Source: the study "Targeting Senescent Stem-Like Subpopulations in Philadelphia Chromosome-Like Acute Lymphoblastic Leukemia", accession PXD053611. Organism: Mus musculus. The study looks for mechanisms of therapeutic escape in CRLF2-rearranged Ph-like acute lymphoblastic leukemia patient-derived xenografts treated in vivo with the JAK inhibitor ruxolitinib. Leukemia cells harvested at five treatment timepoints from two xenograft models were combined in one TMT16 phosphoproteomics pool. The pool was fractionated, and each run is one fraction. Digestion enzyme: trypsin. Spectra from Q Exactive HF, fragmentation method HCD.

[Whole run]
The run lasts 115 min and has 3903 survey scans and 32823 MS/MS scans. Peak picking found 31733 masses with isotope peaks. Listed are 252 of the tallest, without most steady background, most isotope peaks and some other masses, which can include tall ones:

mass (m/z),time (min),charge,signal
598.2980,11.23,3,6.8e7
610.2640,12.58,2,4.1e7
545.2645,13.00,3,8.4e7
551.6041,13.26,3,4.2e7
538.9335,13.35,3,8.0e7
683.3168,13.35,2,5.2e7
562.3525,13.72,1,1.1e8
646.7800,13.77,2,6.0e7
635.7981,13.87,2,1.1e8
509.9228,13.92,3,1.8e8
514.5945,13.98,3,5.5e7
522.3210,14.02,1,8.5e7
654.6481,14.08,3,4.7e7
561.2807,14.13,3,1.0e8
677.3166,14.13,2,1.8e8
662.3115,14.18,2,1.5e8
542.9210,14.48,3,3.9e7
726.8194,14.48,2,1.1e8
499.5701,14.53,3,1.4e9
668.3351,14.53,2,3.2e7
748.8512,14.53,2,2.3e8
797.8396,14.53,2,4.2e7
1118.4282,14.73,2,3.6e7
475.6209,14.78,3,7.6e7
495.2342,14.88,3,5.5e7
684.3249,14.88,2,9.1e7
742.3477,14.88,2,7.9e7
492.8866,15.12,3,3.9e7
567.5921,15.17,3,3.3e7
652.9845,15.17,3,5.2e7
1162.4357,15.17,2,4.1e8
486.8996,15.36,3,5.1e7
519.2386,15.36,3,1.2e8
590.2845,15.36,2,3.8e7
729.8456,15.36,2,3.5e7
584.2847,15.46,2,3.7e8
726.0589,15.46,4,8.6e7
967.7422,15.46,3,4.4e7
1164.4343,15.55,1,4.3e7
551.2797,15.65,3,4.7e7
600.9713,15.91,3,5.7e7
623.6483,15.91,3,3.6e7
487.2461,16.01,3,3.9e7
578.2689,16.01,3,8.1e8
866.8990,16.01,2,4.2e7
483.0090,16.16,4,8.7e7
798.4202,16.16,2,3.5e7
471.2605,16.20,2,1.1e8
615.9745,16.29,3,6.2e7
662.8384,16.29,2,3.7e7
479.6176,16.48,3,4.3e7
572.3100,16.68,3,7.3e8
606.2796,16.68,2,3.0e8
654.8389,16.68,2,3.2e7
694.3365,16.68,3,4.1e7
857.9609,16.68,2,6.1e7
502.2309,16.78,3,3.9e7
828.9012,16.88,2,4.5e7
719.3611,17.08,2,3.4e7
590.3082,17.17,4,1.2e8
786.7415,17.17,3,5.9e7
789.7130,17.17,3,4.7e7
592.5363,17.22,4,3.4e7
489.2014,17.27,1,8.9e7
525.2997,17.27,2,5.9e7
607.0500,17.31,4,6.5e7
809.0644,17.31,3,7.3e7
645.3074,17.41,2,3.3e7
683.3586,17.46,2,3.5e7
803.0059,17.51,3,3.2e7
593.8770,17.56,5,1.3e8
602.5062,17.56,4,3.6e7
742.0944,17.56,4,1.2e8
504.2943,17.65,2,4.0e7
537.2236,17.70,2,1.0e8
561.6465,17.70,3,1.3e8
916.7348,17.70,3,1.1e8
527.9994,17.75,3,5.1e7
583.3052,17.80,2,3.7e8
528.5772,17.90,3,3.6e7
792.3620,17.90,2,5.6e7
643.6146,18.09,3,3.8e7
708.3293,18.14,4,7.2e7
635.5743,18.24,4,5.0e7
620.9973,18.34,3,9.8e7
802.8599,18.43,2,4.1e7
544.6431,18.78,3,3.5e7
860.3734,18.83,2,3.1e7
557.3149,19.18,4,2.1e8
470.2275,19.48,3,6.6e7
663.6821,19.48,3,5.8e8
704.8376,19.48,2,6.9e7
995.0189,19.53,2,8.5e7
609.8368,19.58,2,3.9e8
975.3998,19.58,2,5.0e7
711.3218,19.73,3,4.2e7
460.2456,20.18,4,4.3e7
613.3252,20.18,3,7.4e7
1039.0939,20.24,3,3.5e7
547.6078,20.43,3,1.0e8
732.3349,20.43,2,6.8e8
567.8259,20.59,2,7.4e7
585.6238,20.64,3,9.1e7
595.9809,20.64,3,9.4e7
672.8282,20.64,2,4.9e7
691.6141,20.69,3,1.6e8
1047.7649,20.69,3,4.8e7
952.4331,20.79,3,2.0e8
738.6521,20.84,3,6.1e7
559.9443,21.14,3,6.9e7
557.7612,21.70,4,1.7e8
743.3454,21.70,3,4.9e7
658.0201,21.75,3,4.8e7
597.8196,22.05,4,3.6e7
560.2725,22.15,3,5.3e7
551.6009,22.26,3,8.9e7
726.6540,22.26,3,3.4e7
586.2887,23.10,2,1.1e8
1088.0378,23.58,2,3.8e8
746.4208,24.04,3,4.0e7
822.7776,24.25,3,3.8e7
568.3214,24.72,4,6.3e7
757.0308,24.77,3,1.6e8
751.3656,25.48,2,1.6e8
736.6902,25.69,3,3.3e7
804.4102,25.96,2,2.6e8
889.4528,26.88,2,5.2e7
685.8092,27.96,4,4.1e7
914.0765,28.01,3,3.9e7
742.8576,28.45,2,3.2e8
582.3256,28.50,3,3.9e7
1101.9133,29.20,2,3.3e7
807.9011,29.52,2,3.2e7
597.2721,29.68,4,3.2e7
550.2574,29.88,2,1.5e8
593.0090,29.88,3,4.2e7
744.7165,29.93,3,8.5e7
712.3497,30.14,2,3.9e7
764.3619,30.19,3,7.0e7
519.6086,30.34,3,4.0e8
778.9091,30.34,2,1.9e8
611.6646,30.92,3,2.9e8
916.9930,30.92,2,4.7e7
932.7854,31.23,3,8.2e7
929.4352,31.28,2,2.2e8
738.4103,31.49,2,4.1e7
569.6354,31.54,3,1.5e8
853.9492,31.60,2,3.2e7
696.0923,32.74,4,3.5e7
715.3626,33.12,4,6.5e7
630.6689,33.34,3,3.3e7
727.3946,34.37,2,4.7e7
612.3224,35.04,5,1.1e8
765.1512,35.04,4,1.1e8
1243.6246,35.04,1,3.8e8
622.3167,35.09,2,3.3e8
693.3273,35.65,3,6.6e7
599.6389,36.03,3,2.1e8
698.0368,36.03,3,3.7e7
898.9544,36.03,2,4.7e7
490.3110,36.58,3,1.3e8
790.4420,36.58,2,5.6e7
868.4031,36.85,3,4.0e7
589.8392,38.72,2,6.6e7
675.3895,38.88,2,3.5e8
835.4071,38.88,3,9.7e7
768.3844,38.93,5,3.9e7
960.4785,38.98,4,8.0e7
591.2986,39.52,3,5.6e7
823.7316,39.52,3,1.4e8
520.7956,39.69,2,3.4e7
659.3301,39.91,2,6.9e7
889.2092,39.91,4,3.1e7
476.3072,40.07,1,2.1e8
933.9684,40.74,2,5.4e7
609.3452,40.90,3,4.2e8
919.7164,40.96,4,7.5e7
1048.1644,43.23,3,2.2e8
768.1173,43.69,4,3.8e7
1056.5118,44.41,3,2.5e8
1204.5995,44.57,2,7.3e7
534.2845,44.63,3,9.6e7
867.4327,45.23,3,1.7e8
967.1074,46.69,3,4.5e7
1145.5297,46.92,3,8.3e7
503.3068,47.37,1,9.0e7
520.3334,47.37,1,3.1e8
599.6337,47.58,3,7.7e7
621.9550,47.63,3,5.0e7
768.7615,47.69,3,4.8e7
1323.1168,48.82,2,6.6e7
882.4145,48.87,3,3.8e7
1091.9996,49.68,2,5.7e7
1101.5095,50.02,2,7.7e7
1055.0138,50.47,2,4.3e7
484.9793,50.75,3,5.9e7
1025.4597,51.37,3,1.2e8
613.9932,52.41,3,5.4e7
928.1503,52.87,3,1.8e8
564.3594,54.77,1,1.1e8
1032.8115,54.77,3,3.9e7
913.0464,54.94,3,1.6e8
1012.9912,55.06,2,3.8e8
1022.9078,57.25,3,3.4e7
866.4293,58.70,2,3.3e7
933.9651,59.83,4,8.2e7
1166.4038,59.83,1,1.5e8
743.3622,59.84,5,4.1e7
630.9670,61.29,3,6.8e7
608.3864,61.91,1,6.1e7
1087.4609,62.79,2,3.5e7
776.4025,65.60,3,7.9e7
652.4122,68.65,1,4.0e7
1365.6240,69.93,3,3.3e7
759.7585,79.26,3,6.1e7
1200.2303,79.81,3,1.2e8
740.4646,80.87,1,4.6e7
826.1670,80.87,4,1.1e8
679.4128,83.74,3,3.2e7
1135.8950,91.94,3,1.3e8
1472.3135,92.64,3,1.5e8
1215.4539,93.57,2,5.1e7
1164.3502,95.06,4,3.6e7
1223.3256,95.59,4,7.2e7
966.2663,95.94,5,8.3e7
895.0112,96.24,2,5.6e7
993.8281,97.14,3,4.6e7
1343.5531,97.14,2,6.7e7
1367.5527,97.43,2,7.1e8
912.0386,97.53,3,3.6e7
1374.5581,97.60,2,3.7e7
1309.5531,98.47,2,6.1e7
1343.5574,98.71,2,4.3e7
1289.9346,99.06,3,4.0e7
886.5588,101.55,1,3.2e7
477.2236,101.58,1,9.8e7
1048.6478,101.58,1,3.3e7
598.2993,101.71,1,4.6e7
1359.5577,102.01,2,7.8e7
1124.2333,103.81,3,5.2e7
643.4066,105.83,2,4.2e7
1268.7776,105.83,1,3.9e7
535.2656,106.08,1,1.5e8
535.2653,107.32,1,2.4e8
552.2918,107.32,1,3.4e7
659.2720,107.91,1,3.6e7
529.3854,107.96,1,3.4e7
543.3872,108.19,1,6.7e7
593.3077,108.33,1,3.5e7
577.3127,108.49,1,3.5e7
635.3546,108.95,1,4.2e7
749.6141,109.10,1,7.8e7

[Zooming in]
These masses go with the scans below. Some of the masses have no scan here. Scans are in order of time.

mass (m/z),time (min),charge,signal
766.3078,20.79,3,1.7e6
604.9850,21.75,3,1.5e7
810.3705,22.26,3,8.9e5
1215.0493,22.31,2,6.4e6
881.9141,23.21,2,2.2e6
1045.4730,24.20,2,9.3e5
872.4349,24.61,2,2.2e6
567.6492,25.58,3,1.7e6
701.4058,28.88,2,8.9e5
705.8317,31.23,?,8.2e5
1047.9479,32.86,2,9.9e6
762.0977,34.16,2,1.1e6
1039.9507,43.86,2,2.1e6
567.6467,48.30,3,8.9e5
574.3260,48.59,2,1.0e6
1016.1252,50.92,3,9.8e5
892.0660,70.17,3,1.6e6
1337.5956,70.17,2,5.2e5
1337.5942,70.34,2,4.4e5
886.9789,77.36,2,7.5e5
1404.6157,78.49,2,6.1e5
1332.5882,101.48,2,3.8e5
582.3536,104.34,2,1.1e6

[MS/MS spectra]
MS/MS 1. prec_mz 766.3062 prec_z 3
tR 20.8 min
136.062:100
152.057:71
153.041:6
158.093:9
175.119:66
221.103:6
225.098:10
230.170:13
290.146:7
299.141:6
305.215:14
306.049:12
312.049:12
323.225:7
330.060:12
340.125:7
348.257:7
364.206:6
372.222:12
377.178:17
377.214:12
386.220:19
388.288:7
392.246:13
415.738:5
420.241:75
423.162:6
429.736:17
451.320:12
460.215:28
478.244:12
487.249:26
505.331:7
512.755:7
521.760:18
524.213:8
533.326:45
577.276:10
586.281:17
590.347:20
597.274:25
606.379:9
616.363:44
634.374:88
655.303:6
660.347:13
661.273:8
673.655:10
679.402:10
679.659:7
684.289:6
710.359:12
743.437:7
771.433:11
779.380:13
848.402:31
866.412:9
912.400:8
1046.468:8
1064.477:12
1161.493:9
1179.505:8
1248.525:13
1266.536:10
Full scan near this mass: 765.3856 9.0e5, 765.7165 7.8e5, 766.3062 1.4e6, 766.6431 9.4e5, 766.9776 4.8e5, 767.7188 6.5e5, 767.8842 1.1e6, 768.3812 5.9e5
Fragment ions: 175.119 y1 +R | 290.146 y2 +D | 377.178 y3 +S | 524.213 y4 +M[Oxidation] | 661.273 y5 +H | 420.241 b1 +[TMTpro]-D | 533.326 b2 +L | 634.374 b3 +T | 771.433 b4 +H | 386.220 b4++ | 429.736 b5++ +S | 487.249 b6++ +D | 158.093 y1-NH3 | 460.215 y4-CH4SO | 597.274 y5-CH4SO | 710.359 y6-CH4SO | 616.363 b3-H2O | 377.214 b4-H2O++ | 478.244 b6-H2O++ | 521.760 b7-H3PO4++ | 586.281 b8-H3PO4++ | 392.246 a1 | 505.331 a2 | 606.379 a3 | 743.437 a4 | 225.098 internal HS | 340.125 internal HSD | 305.215 whole tag
Proposed peptide: [TMTpro]-DLTHSDS[Phospho]ESS[Phospho]LHM[Oxidation]SDR (60%); [TMTpro]-DLTHSDS[Phospho]ES[Phospho]SLHM[Oxidation]SDR (30%)
The site of the modification is ambiguous.

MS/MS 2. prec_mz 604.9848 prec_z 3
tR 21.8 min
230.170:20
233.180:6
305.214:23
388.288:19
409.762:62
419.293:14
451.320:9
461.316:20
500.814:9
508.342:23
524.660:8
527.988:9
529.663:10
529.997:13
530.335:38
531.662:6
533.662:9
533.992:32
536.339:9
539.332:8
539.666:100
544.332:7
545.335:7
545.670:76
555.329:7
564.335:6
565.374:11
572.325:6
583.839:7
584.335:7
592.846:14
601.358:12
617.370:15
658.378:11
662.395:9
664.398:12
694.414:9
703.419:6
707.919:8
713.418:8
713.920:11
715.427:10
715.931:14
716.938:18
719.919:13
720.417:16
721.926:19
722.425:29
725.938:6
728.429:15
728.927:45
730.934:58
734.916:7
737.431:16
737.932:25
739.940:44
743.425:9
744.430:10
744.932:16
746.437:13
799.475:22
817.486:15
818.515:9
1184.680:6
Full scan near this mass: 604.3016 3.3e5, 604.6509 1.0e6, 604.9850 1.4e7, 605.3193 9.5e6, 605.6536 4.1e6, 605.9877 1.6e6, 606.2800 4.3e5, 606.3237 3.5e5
Fragment ions: 451.320 y1 +K[TMTpro] | 508.342 y2 +G | 818.515 y5 +PGR | 409.762 y5++ | 461.316 b1 +[TMTpro]-R | 500.814 y7-H3PO4++ | 544.332 y8-H3PO4++ | 530.335 b2-H3PO4 | 617.370 b3-H3PO4 | 572.325 prec-H3PO4+++ | 305.214 whole tag
Proposed peptide: [TMTpro]-RS[Phospho]SLS[Phospho]PGRGK[TMTpro] (70%); [TMTpro]-RSS[Phospho]LS[Phospho]PGRGK[TMTpro] (30%)
The site of the modification is ambiguous.

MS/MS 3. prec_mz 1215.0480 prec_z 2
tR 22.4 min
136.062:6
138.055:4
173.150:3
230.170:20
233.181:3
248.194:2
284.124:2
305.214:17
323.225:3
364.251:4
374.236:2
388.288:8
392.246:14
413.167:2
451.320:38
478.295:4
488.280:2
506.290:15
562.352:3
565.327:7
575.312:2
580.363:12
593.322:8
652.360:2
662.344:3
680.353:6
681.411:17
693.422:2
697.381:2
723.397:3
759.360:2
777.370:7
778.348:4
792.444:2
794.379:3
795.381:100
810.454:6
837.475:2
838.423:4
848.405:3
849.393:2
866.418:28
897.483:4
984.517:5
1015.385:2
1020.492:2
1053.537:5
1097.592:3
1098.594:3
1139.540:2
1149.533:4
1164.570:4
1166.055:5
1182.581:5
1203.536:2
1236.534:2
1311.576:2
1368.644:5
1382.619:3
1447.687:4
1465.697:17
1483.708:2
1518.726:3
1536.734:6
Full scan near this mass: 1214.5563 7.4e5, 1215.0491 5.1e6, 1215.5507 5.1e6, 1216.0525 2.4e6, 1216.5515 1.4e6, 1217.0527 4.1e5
Fragment ions: 451.320 y1 +K[TMTpro] | 580.363 y2 +E | 681.411 y3 +T | 810.454 y4 +E | 897.483 y5 +S | 984.517 y6 +S | 392.246 b1 +[TMTpro]-S | 506.290 b2 +N | 593.322 b3 +S | 680.353 b4 +S | 795.381 b5 +D | 866.418 b6 +A | 1020.492 b8 +PG | 1149.533 b9 +E | 562.352 y2-H2O | 792.444 y4-H2O | 1053.537 y7-H3PO4 | 1182.581 y8-H3PO4 | 1368.644 y10-H3PO4 | 1465.697 y11-H3PO4 | 1536.734 y12-H3PO4 | 488.280 b2-H2O | 575.312 b3-H2O | 662.344 b4-H2O | 777.370 b5-H2O | 778.348 b5-NH3 | 848.405 b6-H2O | 849.393 b6-NH3 | 364.251 a1 | 478.295 a2 | 565.327 a3 | 652.360 a4 | 838.423 a6 | 1166.055 prec-H3PO4++ | 284.124 internal DAP | 413.167 internal PGEE | 305.214 whole tag
Proposed peptide: [TMTpro]-SNSSDAPGEES[Phospho]SSETEK[TMTpro] (98%)

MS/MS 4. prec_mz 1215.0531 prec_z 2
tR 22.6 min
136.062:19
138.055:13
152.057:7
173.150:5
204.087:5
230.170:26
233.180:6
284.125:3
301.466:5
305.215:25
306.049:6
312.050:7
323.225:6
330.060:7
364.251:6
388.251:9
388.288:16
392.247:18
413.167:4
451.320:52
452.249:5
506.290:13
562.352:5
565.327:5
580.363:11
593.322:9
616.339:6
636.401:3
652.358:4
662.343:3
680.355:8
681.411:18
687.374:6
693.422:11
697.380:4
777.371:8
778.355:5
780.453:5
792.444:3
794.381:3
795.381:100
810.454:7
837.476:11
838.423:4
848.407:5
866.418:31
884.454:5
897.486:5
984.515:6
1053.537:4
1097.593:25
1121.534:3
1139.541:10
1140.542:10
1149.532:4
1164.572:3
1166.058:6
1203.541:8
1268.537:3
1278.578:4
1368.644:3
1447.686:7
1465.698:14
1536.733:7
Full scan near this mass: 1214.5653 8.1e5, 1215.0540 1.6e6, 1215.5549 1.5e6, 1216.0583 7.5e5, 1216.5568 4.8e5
The same precursor as scan 3 and at about the same time. The peaks in common include that scan's b6, b9, y1, y2, y3, y4, y5 and y6.
Fragment ions: 451.320 y1 +K[TMTpro] | 580.363 y2 +E | 681.411 y3 +T | 810.454 y4 +E | 897.486 y5 +S | 984.515 y6 +S | 392.247 b1 +[TMTpro]-S | 506.290 b2 +N | 593.322 b3 +S | 680.355 b4 +S | 795.381 b5 +D | 866.418 b6 +A | 1149.532 b9 +PGE | 1278.578 b10 +E | 562.352 y2-H2O | 792.444 y4-H2O | 1053.537 y7-H3PO4 | 1368.644 y10-H3PO4 | 1465.698 y11-H3PO4 | 1536.733 y12-H3PO4 | 662.343 b4-H2O | 777.371 b5-H2O | 778.355 b5-NH3 | 848.407 b6-H2O | 364.251 a1 | 565.327 a3 | 652.358 a4 | 838.423 a6 | 1121.534 a9 | 1166.058 prec-H3PO4++ | 284.125 internal DAP | 413.167 internal PGEE | 305.215 whole tag
Proposed peptide: [TMTpro]-SNSSDAPGEES[Phospho]SSETEK[TMTpro] (95%)

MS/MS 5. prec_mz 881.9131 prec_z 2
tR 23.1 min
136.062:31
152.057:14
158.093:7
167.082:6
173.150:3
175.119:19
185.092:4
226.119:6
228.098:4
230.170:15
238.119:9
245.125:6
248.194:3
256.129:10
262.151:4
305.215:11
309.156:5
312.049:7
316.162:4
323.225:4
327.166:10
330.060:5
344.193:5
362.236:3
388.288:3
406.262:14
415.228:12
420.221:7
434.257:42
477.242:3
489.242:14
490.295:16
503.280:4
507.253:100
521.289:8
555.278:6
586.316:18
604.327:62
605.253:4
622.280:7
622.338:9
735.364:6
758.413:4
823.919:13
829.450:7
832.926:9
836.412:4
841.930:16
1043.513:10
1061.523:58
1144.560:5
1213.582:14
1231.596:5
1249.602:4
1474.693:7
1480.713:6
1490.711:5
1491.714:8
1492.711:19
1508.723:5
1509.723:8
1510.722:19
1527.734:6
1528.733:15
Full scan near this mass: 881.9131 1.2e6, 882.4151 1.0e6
Fragment ions: 175.119 y1 +R | 262.151 y2 +S | 420.221 y4 +SA | 507.253 y5 +S | 622.280 y6 +D | 735.364 y7 +L | 836.412 y8 +T | 1061.523 y10 +PQ | 434.257 b1 +[TMTpro]-E | 521.289 b2 +S | 158.093 y1-NH3 | 245.125 y2-NH3 | 316.162 y3-NH3 | 489.242 y5-H2O | 605.253 y6-NH3 | 1043.513 y10-H2O | 1144.560 y11-H3PO4 | 1231.596 y12-H3PO4 | 503.280 b2-H2O | 604.327 b3-H3PO4 | 406.262 a1 | 832.926 prec-H3PO4++ | 226.119 internal PQ | 309.156 internal PQT-H2O | 327.166 internal PQT | 555.278 internal PQTLD | 305.215 whole tag
Proposed peptide: [TMTpro]-EST[Phospho]PQTLDSSASR (99%)

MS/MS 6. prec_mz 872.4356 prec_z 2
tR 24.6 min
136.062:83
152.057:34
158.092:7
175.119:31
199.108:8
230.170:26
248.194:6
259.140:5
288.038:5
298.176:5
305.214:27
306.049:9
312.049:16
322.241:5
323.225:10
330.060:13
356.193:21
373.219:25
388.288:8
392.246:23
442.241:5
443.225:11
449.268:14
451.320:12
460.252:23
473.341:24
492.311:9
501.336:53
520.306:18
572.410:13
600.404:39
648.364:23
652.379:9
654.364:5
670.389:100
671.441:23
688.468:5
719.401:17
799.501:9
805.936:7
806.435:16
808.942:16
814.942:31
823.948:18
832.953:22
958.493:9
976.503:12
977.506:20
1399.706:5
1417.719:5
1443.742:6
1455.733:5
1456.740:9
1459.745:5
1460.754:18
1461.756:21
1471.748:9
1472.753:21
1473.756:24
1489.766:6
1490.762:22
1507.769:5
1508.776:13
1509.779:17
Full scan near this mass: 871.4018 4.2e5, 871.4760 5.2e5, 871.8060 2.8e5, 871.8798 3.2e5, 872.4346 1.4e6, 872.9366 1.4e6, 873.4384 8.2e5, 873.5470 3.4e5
Fragment ions: 175.119 y1 +R | 373.219 y3 +PT | 460.252 y4 +S | 670.389 y6 +PL | 392.246 b1 +[TMTpro]-S | 449.268 b2 +G | 520.306 b3 +A | 648.364 b4 +Q | 719.401 b5 +A | 806.435 b6 +S | 158.092 y1-NH3 | 259.140 y2-NH3 | 356.193 y3-NH3 | 442.241 y4-H2O | 443.225 y4-NH3 | 652.379 y6-H2O | 976.503 b8-H3PO4 | 492.311 a3 | 298.176 internal PLS | 305.214 whole tag
Proposed peptide: [TMTpro]-SGAQASST[Phospho]PLSPTR (80%); [TMTpro]-SGAQASS[Phospho]TPLSPTR (20%)
The site of the modification is ambiguous.

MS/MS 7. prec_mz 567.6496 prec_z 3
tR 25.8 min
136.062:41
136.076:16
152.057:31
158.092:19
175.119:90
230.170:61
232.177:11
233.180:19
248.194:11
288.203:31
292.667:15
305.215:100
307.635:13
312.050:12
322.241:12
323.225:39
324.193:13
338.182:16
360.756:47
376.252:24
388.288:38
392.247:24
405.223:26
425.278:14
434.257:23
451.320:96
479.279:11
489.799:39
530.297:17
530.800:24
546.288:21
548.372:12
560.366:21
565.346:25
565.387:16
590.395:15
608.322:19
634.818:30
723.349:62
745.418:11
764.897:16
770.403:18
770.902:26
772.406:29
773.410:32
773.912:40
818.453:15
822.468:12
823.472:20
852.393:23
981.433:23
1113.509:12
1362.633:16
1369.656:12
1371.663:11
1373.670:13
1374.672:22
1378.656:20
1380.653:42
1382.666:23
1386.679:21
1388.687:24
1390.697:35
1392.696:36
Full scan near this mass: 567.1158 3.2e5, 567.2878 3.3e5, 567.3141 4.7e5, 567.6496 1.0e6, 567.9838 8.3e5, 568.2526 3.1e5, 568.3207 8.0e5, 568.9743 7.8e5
Fragment ions: 451.320 y1 +K[TMTpro] | 360.756 y3++ +LR | 425.278 y4++ +E | 489.799 y5++ +E | 392.247 b1 +[TMTpro]-S | 479.279 b2 +S | 608.322 b3 +E | 723.349 b4 +D | 852.393 b5 +E | 981.433 b6 +E | 590.395 y2-NH3 | 305.215 whole tag
Proposed peptide: [TMTpro]-SSEDEELRK[TMTpro] (99%)

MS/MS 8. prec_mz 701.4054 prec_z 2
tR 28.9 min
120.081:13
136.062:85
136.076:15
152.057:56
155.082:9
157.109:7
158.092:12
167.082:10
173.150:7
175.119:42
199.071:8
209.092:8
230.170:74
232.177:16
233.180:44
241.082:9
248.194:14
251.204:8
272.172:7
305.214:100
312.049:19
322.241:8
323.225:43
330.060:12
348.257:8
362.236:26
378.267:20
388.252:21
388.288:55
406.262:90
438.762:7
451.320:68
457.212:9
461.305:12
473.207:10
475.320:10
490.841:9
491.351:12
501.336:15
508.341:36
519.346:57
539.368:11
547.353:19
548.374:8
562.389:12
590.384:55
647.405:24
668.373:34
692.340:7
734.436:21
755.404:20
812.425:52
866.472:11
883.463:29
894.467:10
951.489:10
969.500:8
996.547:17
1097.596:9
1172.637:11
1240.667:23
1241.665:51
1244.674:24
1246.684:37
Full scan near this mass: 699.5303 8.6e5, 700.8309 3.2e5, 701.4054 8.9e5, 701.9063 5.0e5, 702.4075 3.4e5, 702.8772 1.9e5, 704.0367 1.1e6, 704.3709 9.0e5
Fragment ions: 451.320 y1 +K[TMTpro] | 508.341 y2 +G | 668.373 y3 +C[Carbamidomethyl] | 755.404 y4 +S | 812.425 y5 +G | 883.463 y6 +A | 996.547 y7 +L | 406.262 b1 +[TMTpro]-T | 519.346 b2 +L | 590.384 b3 +A | 647.405 b4 +G | 734.436 b5 +S | 894.467 b6 +C[Carbamidomethyl] | 951.489 b7 +G | 501.336 b2-H2O | 378.267 a1 | 491.351 a2 | 562.389 a3 | 866.472 a6 | 305.214 whole tag
Proposed peptide: [TMTpro]-TLAGSC[Carbamidomethyl]GK[TMTpro] (99%)

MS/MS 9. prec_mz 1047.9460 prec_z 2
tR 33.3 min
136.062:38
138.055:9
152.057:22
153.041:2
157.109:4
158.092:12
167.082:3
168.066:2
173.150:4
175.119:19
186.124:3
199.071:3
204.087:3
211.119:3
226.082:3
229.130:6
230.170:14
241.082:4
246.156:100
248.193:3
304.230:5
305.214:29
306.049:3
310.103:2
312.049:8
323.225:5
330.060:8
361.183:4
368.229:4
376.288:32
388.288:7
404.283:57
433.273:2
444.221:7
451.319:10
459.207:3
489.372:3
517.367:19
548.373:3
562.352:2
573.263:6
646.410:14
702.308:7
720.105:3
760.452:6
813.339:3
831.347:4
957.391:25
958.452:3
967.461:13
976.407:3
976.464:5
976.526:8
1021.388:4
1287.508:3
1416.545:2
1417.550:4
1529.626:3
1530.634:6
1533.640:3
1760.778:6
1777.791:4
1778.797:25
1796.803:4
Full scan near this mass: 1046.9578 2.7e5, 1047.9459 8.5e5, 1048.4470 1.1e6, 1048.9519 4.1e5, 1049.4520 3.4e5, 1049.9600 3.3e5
Fragment ions: 175.119 y1 +R | 246.156 y2 +A | 361.183 y3 +D | 404.283 b1 +[TMTpro]-V | 517.367 b2 +I | 646.410 b3 +E | 760.452 b4 +N | 976.526 b6 +TD | 157.109 y1-H2O | 158.092 y1-NH3 | 229.130 y2-NH3 | 444.221 y4-CH4SO | 573.263 y5-CH4SO | 702.308 y6-CH4SO | 831.347 y7-CH4SO | 1021.388 y9-H3PO4 | 376.288 a1 | 489.372 a2 | 305.214 whole tag
Proposed peptide: [TMTpro]-VIENTDGS[Phospho]EEEM[Oxidation]DAR (98%)

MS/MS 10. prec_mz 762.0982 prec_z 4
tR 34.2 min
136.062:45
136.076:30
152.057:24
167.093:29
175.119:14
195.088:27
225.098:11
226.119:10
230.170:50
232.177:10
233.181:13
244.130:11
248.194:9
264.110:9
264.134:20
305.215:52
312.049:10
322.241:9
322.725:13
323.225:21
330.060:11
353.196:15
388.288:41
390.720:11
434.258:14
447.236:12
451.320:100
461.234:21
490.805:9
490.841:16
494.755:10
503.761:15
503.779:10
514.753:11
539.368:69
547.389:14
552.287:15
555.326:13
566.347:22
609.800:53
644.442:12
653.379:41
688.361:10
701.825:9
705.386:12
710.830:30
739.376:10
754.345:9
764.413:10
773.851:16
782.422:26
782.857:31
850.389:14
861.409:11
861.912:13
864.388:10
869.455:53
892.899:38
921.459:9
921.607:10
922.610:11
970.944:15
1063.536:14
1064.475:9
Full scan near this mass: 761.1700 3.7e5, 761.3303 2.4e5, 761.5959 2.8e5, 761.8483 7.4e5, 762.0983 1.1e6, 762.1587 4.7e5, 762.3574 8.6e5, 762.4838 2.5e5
Fragment ions: 451.320 y1 +K[TMTpro] | 566.347 y2 +D | 653.379 y3 +S | 782.422 y4 +E | 869.455 y5 +S | 503.761 y6++ +H | 1063.536 y7 +G | 434.258 b1 +[TMTpro]-E | 705.386 b3 +RD | 353.196 b3++ | 921.459 b5 +SE | 461.234 b5++ | 764.413 y4-H2O | 494.755 y6-H2O++ | 688.361 b3-NH3 | 552.287 b7-H3PO4++ | 609.800 b8-H3PO4++ | 710.830 b10-H3PO4++ | 754.345 b11-H3PO4++ | 782.857 b12-H3PO4++ | 864.388 b13-H3PO4++ | 892.899 b14-H3PO4++ | 970.944 b16-H3PO4++ | 167.093 internal GH-CO | 195.088 internal GH | 225.098 internal HS | 136.076 imm(Y) | 305.215 whole tag
Proposed peptide: [TMTpro]-ERDSELS[Phospho]DSDSGYGVGHSESDK[TMTpro] as its M+1 isotope (98%)

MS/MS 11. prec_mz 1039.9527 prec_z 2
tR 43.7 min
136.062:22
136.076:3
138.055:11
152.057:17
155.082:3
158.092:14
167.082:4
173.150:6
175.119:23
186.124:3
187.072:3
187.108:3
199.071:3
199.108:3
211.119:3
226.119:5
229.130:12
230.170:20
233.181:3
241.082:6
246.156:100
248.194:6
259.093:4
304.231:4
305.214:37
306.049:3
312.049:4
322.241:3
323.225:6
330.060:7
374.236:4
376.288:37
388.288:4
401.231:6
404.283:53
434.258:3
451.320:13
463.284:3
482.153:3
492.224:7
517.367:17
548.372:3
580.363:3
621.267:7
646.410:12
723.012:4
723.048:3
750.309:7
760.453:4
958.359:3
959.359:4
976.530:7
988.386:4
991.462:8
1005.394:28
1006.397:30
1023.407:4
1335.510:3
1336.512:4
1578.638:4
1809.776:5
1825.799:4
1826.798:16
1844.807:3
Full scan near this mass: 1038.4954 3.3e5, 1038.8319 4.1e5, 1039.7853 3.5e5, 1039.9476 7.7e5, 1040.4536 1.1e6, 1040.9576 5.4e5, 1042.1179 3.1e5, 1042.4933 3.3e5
Against scan 9, this peptide measures about 15.99 Da lighter. Recurring here: scan 9's b1, b2, b3, b4, b6, y1 and y2.
Fragment ions: 175.119 y1 +R | 246.156 y2 +A | 492.224 y4 +MD | 621.267 y5 +E | 750.309 y6 +E | 404.283 b1 +[TMTpro]-V | 517.367 b2 +I | 646.410 b3 +E | 760.453 b4 +N | 976.530 b6 +TD | 158.092 y1-NH3 | 229.130 y2-NH3 | 1005.394 y9-H3PO4 | 1335.510 y12-H3PO4 | 376.288 a1 | 187.072 internal DA | 241.082 internal EE-H2O | 259.093 internal EE | 305.214 whole tag | 1006.397 y9-H3PO4 iso1 | 1336.512 y12-H3PO4 iso1
Proposed peptide: [TMTpro]-VIENTDGS[Phospho]EEEMDAR (85%); [TMTpro]-VIENT[Phospho]DGSEEEMDAR (10%)
The site of the modification is ambiguous.

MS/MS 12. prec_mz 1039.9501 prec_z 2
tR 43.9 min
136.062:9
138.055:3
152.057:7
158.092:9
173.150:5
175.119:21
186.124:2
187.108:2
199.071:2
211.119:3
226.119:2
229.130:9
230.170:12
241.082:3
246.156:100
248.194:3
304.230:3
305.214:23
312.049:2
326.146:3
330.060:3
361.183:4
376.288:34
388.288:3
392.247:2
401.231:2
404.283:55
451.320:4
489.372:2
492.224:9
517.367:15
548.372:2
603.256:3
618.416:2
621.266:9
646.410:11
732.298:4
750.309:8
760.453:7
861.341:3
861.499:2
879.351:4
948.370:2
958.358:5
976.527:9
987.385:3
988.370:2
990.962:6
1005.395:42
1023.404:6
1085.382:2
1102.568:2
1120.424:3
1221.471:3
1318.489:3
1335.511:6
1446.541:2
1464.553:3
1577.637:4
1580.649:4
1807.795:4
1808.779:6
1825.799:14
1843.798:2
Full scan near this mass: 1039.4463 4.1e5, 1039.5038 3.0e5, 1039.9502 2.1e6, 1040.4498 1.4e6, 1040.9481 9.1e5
The same precursor as scan 11 and at about the same time. Recurring here: that scan's b3, b4, b6, y1, y2, y4, y5 and y6.
Fragment ions: 175.119 y1 +R | 246.156 y2 +A | 361.183 y3 +D | 492.224 y4 +M | 621.266 y5 +E | 750.309 y6 +E | 879.351 y7 +E | 404.283 b1 +[TMTpro]-V | 517.367 b2 +I | 646.410 b3 +E | 760.453 b4 +N | 861.499 b5 +T | 976.527 b6 +D | 158.092 y1-NH3 | 229.130 y2-NH3 | 603.256 y5-H2O | 732.298 y6-H2O | 861.341 y7-H2O | 948.370 y8-H3PO4 | 1005.395 y9-H3PO4 | 1120.424 y10-H3PO4 | 1221.471 y11-H3PO4 | 1335.511 y12-H3PO4 | 1464.553 y13-H3PO4 | 1577.637 y14-H3PO4 | 1102.568 b8-H3PO4 | 376.288 a1 | 489.372 a2 | 618.416 a3 | 990.962 prec-H3PO4++ | 305.214 whole tag
Proposed peptide: [TMTpro]-VIENTDGS[Phospho]EEEMDAR (99%)

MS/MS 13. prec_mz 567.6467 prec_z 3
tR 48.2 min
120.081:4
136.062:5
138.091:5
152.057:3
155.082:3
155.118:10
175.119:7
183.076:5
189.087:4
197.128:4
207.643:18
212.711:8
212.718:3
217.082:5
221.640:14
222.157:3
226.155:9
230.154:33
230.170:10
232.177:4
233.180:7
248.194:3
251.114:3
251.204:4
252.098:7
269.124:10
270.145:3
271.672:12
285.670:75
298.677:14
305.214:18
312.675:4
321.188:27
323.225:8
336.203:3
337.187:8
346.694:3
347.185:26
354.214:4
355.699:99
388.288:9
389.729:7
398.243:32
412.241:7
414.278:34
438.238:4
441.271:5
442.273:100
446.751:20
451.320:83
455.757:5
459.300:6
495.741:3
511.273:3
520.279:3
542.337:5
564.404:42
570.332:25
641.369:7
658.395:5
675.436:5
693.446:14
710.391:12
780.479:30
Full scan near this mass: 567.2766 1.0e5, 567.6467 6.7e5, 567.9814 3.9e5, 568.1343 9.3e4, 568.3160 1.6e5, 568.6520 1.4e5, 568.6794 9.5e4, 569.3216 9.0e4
Fragment ions: 451.320 y1 +K[TMTpro] | 564.404 y2 +L | 693.446 y3 +E | 780.479 y4 +S | 442.273 b1 +[TMTpro]-H | 221.640 b1++ | 570.332 b2 +Q | 285.670 b2++ | 641.369 b3 +A | 321.188 b3++ | 675.436 y3-H2O | 312.675 b3-NH3++ | 710.391 b4-H3PO4 | 355.699 b4-H3PO4++ | 412.241 b5-H3PO4++ | 455.757 b6-H3PO4++ | 495.741 b6-H2O++ | 520.279 b7-H3PO4++ | 414.278 a1 | 542.337 a2 | 189.087 internal SE-CO | 217.082 internal SE | 305.214 whole tag
Proposed peptide: [TMTpro]-HQAS[Phospho]ISELK[TMTpro] (98%)

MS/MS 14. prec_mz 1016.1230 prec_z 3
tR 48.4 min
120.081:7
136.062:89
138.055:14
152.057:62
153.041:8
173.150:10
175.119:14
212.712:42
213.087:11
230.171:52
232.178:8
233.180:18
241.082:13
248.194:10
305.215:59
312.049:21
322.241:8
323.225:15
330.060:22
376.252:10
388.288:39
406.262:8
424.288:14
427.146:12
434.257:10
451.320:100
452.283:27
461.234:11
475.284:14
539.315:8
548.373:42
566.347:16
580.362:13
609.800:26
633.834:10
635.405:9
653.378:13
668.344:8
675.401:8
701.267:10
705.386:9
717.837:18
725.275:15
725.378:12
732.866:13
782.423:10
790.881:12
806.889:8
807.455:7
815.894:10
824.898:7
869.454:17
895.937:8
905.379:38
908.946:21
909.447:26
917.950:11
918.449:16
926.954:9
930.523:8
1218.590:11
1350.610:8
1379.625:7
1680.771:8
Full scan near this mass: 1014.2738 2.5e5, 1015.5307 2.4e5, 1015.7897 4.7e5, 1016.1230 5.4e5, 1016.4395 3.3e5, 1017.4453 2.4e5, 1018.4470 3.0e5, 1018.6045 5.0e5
Fragment ions: 451.320 y1 +K[TMTpro] | 566.347 y2 +D | 653.378 y3 +S | 782.423 y4 +E | 869.454 y5 +S | 434.257 b1 +[TMTpro]-E | 705.386 b3 +RD | 461.234 b5++ +SE | 1218.590 b8-H3PO4 | 609.800 b8-H3PO4++ | 406.262 a1 | 305.215 whole tag
Proposed peptide: [TMTpro]-ERDSELS[Phospho]DSDSGYGVGHSESDK[TMTpro] as its M+2 isotope (65%); [TMTpro]-ERDS[Phospho]ELSDSDSGYGVGHSESDK[TMTpro] as its M+2 isotope (20%)
The site of the modification is ambiguous.

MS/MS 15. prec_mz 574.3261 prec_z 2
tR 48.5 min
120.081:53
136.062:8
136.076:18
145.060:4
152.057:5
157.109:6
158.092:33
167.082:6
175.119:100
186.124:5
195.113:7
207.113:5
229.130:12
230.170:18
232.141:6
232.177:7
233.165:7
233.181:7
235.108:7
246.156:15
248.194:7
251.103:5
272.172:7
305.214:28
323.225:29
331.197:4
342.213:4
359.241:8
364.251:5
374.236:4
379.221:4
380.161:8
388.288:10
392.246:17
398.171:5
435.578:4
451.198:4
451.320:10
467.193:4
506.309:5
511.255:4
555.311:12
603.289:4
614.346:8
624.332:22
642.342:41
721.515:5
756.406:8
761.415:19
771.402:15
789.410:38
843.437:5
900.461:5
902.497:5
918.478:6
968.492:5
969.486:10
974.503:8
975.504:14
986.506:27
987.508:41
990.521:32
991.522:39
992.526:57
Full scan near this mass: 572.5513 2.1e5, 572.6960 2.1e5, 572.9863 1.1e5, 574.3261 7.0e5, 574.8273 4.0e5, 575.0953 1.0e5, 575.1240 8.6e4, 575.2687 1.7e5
Fragment ions: 175.119 y1 +R | 246.156 y2 +A | 359.241 y3 +I | 506.309 y4 +F | 756.406 y6 +YS | 392.246 b1 +[TMTpro]-S | 555.311 b2 +Y | 642.342 b3 +S | 789.410 b4 +F | 902.497 b5 +I | 157.109 y1-H2O | 158.092 y1-NH3 | 229.130 y2-NH3 | 342.213 y3-NH3 | 624.332 b3-H2O | 771.402 b4-H2O | 364.251 a1 | 614.346 a3 | 761.415 a4 | 207.113 internal SF-CO | 235.108 internal SF | 251.103 internal YS | 380.161 internal YSF-H2O | 398.171 internal YSF | 511.255 internal YSFI | 120.081 imm(F) | 136.076 imm(Y) | 305.214 whole tag
Proposed peptide: [TMTpro]-SYSFIAR (99%)

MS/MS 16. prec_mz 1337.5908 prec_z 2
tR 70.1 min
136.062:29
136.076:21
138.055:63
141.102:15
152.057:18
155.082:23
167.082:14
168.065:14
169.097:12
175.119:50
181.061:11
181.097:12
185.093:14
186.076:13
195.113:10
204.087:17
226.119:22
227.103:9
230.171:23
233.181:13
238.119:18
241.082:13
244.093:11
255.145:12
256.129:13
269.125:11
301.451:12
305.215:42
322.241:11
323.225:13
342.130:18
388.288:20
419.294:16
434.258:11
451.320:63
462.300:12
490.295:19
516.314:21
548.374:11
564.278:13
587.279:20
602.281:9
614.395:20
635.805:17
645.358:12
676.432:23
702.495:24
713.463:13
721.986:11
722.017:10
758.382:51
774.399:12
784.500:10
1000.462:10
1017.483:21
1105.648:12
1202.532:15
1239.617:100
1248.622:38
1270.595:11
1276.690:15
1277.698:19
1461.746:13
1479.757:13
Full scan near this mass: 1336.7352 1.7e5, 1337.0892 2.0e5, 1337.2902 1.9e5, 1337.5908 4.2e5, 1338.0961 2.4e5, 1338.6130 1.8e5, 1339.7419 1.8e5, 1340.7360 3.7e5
Fragment ions: 175.119 y1 +R | 516.314 y4 +LVE | 645.358 y5 +E | 774.399 y6 +E | 1017.483 y8 +NE | 1000.462 y8-NH3 | 614.395 b3-NH3 | 713.463 b4-NH3 | 784.500 b5-NH3 | 1276.690 b10-H3PO4 | 136.076 imm(Y) | 305.215 whole tag | 1277.698 b10-H3PO4 iso1
Proposed peptide: [TMTpro]-RGLVAAYS[Phospho]GDS[Phospho]DNEEELVER as its M+1 isotope (85%)

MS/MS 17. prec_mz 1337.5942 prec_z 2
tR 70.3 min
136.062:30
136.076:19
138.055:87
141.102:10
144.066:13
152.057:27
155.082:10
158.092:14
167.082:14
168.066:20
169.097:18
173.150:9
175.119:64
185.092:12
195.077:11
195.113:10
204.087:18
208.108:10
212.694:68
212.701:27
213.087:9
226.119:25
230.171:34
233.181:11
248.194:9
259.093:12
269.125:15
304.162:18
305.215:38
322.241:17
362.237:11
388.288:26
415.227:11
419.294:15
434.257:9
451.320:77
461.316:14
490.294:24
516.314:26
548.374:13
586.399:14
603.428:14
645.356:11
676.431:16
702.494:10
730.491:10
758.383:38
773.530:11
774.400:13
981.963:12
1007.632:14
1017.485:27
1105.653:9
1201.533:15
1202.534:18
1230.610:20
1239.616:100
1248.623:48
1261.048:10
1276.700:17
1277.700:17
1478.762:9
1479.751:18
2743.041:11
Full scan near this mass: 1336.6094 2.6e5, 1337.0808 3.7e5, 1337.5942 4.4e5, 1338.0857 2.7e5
Fragment ions: 175.119 y1 +R | 304.162 y2 +E | 516.314 y4 +LV | 645.356 y5 +E | 774.400 y6 +E | 1017.485 y8 +NE | 461.316 b1 +[TMTpro]-R | 730.491 b4 +GLV | 158.092 y1-NH3 | 1201.533 y10-H3PO4 | 1276.700 b10-H3PO4 | 603.428 a3 | 702.494 a4 | 136.076 imm(Y) | 305.215 whole tag | 1202.534 y10-H3PO4 iso1 | 1277.700 b10-H3PO4 iso1
Proposed peptide: [TMTpro]-RGLVAAYS[Phospho]GDS[Phospho]DNEEELVER as its M+1 isotope (90%)

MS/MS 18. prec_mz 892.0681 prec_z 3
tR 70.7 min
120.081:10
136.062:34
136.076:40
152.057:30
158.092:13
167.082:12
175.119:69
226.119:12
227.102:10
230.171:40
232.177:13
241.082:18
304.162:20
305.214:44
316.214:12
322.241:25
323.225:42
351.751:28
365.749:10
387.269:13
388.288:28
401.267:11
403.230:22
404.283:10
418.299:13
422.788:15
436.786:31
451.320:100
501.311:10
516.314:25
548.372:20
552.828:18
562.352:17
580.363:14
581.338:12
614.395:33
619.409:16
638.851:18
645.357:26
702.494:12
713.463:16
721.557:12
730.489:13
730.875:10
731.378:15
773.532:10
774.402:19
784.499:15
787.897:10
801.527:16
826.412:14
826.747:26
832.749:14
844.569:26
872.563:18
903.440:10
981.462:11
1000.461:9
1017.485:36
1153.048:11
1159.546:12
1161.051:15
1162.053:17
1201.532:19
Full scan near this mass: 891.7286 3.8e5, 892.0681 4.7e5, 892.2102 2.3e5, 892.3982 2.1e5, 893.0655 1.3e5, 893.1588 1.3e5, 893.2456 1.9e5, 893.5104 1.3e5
Fragment ions: 175.119 y1 +R | 304.162 y2 +E | 403.230 y3 +V | 516.314 y4 +L | 645.357 y5 +E | 774.402 y6 +E | 903.440 y7 +E | 1017.485 y8 +N | 316.214 b3++ +[TMTpro]-RGL | 730.489 b4 +V | 365.749 b4++ | 801.527 b5 +A | 401.267 b5++ | 872.563 b6 +A | 436.786 b6++ | 158.092 y1-NH3 | 1000.461 y8-NH3 | 1201.532 y10-H3PO4 | 501.311 b2-NH3 | 614.395 b3-NH3 | 713.463 b4-NH3 | 784.499 b5-NH3 | 552.828 b8-H3PO4++ | 581.338 b9-H3PO4++ | 638.851 b10-H3PO4++ | 702.494 a4 | 773.532 a5 | 844.569 a6 | 136.076 imm(Y) | 305.214 whole tag
Proposed peptide: [TMTpro]-RGLVAAYS[Phospho]GDS[Phospho]DNEEELVER as its M+1 isotope (99%)

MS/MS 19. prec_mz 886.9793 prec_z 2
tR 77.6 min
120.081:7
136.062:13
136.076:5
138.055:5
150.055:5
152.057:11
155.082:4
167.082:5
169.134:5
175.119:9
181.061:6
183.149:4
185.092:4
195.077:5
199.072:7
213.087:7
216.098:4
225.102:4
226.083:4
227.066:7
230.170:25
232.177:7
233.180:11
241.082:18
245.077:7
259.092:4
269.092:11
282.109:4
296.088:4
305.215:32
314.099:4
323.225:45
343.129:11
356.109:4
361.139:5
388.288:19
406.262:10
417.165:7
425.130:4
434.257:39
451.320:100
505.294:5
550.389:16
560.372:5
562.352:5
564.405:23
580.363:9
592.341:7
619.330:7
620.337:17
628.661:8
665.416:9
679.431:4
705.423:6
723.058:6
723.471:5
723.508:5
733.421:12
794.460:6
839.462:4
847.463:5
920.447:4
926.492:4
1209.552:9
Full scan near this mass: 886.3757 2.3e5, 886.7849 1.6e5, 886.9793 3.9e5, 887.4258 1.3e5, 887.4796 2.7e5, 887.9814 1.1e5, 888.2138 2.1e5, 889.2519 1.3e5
Fragment ions: 451.320 y1 +K[TMTpro] | 564.405 y2 +L | 679.431 y3 +D | 839.462 y4 +C[Carbamidomethyl] | 926.492 y5 +S | 434.257 b1 +[TMTpro]-E | 620.337 b2 +W | 733.421 b3 +L | 847.463 b4 +N | 1209.552 b7 +SC[Carbamidomethyl]D | 406.262 a1 | 592.341 a2 | 705.423 a3 | 305.215 whole tag
Proposed peptide: [TMTpro]-EWLNSC[Carbamidomethyl]DLK[TMTpro] (99%)

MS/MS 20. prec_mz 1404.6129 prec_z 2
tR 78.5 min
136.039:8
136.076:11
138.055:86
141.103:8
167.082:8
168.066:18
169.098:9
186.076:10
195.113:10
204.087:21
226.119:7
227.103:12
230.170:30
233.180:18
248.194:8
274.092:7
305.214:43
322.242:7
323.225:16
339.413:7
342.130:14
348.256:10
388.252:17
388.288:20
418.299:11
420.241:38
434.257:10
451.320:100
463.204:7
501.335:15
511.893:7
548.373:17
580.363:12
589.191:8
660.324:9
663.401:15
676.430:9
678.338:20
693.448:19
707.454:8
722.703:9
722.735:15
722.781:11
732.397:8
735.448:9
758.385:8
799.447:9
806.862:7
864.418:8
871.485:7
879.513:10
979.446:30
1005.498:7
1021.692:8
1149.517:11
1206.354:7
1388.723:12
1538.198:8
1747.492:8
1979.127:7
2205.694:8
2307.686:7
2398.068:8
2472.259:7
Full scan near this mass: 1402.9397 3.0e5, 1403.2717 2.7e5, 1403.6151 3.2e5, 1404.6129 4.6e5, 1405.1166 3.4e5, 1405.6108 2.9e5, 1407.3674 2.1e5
Fragment ions: 451.320 y1 +K[TMTpro] | 580.363 y2 +E | 693.448 y3 +L | 879.513 y5 +GE | 420.241 b1 +[TMTpro]-D | 678.338 b4 +SGN | 864.418 b5 +W | 979.446 b6 +D | 660.324 b4-H2O | 1149.517 b8-H2O | 305.214 whole tag
Proposed peptide: [TMTpro]-DSGNWDTSGS[Phospho]ELS[Phospho]EGELEK[TMTpro] (20%); [TMTpro]-DSGNWDTS[Phospho]GSELS[Phospho]EGELEK[TMTpro] (20%); [TMTpro]-DSGNWDT[Phospho]SGSELS[Phospho]EGELEK[TMTpro] (15%); [TMTpro]-DSGNWDTS[Phospho]GS[Phospho]ELSEGELEK[TMTpro] (15%)
The site of the modification is ambiguous.

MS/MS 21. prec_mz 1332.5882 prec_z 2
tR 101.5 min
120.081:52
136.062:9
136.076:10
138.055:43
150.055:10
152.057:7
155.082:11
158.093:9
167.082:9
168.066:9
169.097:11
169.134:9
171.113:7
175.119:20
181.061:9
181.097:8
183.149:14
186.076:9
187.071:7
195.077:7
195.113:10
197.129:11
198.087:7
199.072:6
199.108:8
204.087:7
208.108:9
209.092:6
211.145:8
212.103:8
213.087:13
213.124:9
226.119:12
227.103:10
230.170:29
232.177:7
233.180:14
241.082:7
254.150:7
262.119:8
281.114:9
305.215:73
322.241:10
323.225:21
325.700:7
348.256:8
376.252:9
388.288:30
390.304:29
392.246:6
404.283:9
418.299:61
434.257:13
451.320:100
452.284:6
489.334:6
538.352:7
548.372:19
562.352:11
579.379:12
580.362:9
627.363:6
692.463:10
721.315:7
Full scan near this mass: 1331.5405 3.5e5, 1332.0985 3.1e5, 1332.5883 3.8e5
Fragment ions: -
Proposed peptide: no reliable match

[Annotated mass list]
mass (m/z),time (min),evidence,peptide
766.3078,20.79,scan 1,[TMTpro]-DLTHSDS[Phospho]ESS[Phospho]LHM[Oxidation]SDR (site uncertain)
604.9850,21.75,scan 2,[TMTpro]-RS[Phospho]SLS[Phospho]PGRGK[TMTpro] (site uncertain)
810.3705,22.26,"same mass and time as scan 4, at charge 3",[TMTpro]-SNSSDAPGEES[Phospho]SSETEK[TMTpro]
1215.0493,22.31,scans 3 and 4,[TMTpro]-SNSSDAPGEES[Phospho]SSETEK[TMTpro]
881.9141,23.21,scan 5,[TMTpro]-EST[Phospho]PQTLDSSASR
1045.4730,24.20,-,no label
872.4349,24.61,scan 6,[TMTpro]-SGAQASST[Phospho]PLSPTR (site uncertain)
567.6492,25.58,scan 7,[TMTpro]-SSEDEELRK[TMTpro]
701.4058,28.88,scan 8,[TMTpro]-TLAGSC[Carbamidomethyl]GK[TMTpro]
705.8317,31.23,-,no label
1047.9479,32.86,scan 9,[TMTpro]-VIENTDGS[Phospho]EEEM[Oxidation]DAR
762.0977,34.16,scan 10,[TMTpro]-ERDSELS[Phospho]DSDSGYGVGHSESDK[TMTpro] as its M+1 isotope
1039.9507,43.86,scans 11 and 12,[TMTpro]-VIENTDGS[Phospho]EEEMDAR
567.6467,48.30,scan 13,[TMTpro]-HQAS[Phospho]ISELK[TMTpro]
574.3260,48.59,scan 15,[TMTpro]-SYSFIAR
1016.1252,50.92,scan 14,[TMTpro]-ERDSELS[Phospho]DSDSGYGVGHSESDK[TMTpro] as its M+2 isotope (site uncertain)
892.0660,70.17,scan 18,[TMTpro]-RGLVAAYS[Phospho]GDS[Phospho]DNEEELVER as its M+1 isotope
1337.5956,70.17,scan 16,[TMTpro]-RGLVAAYS[Phospho]GDS[Phospho]DNEEELVER as its M+1 isotope
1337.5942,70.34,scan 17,[TMTpro]-RGLVAAYS[Phospho]GDS[Phospho]DNEEELVER as its M+1 isotope
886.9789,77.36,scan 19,[TMTpro]-EWLNSC[Carbamidomethyl]DLK[TMTpro]
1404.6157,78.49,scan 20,[TMTpro]-DSGNWDTSGS[Phospho]ELS[Phospho]EGELEK[TMTpro] (only a guess)
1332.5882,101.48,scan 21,no label
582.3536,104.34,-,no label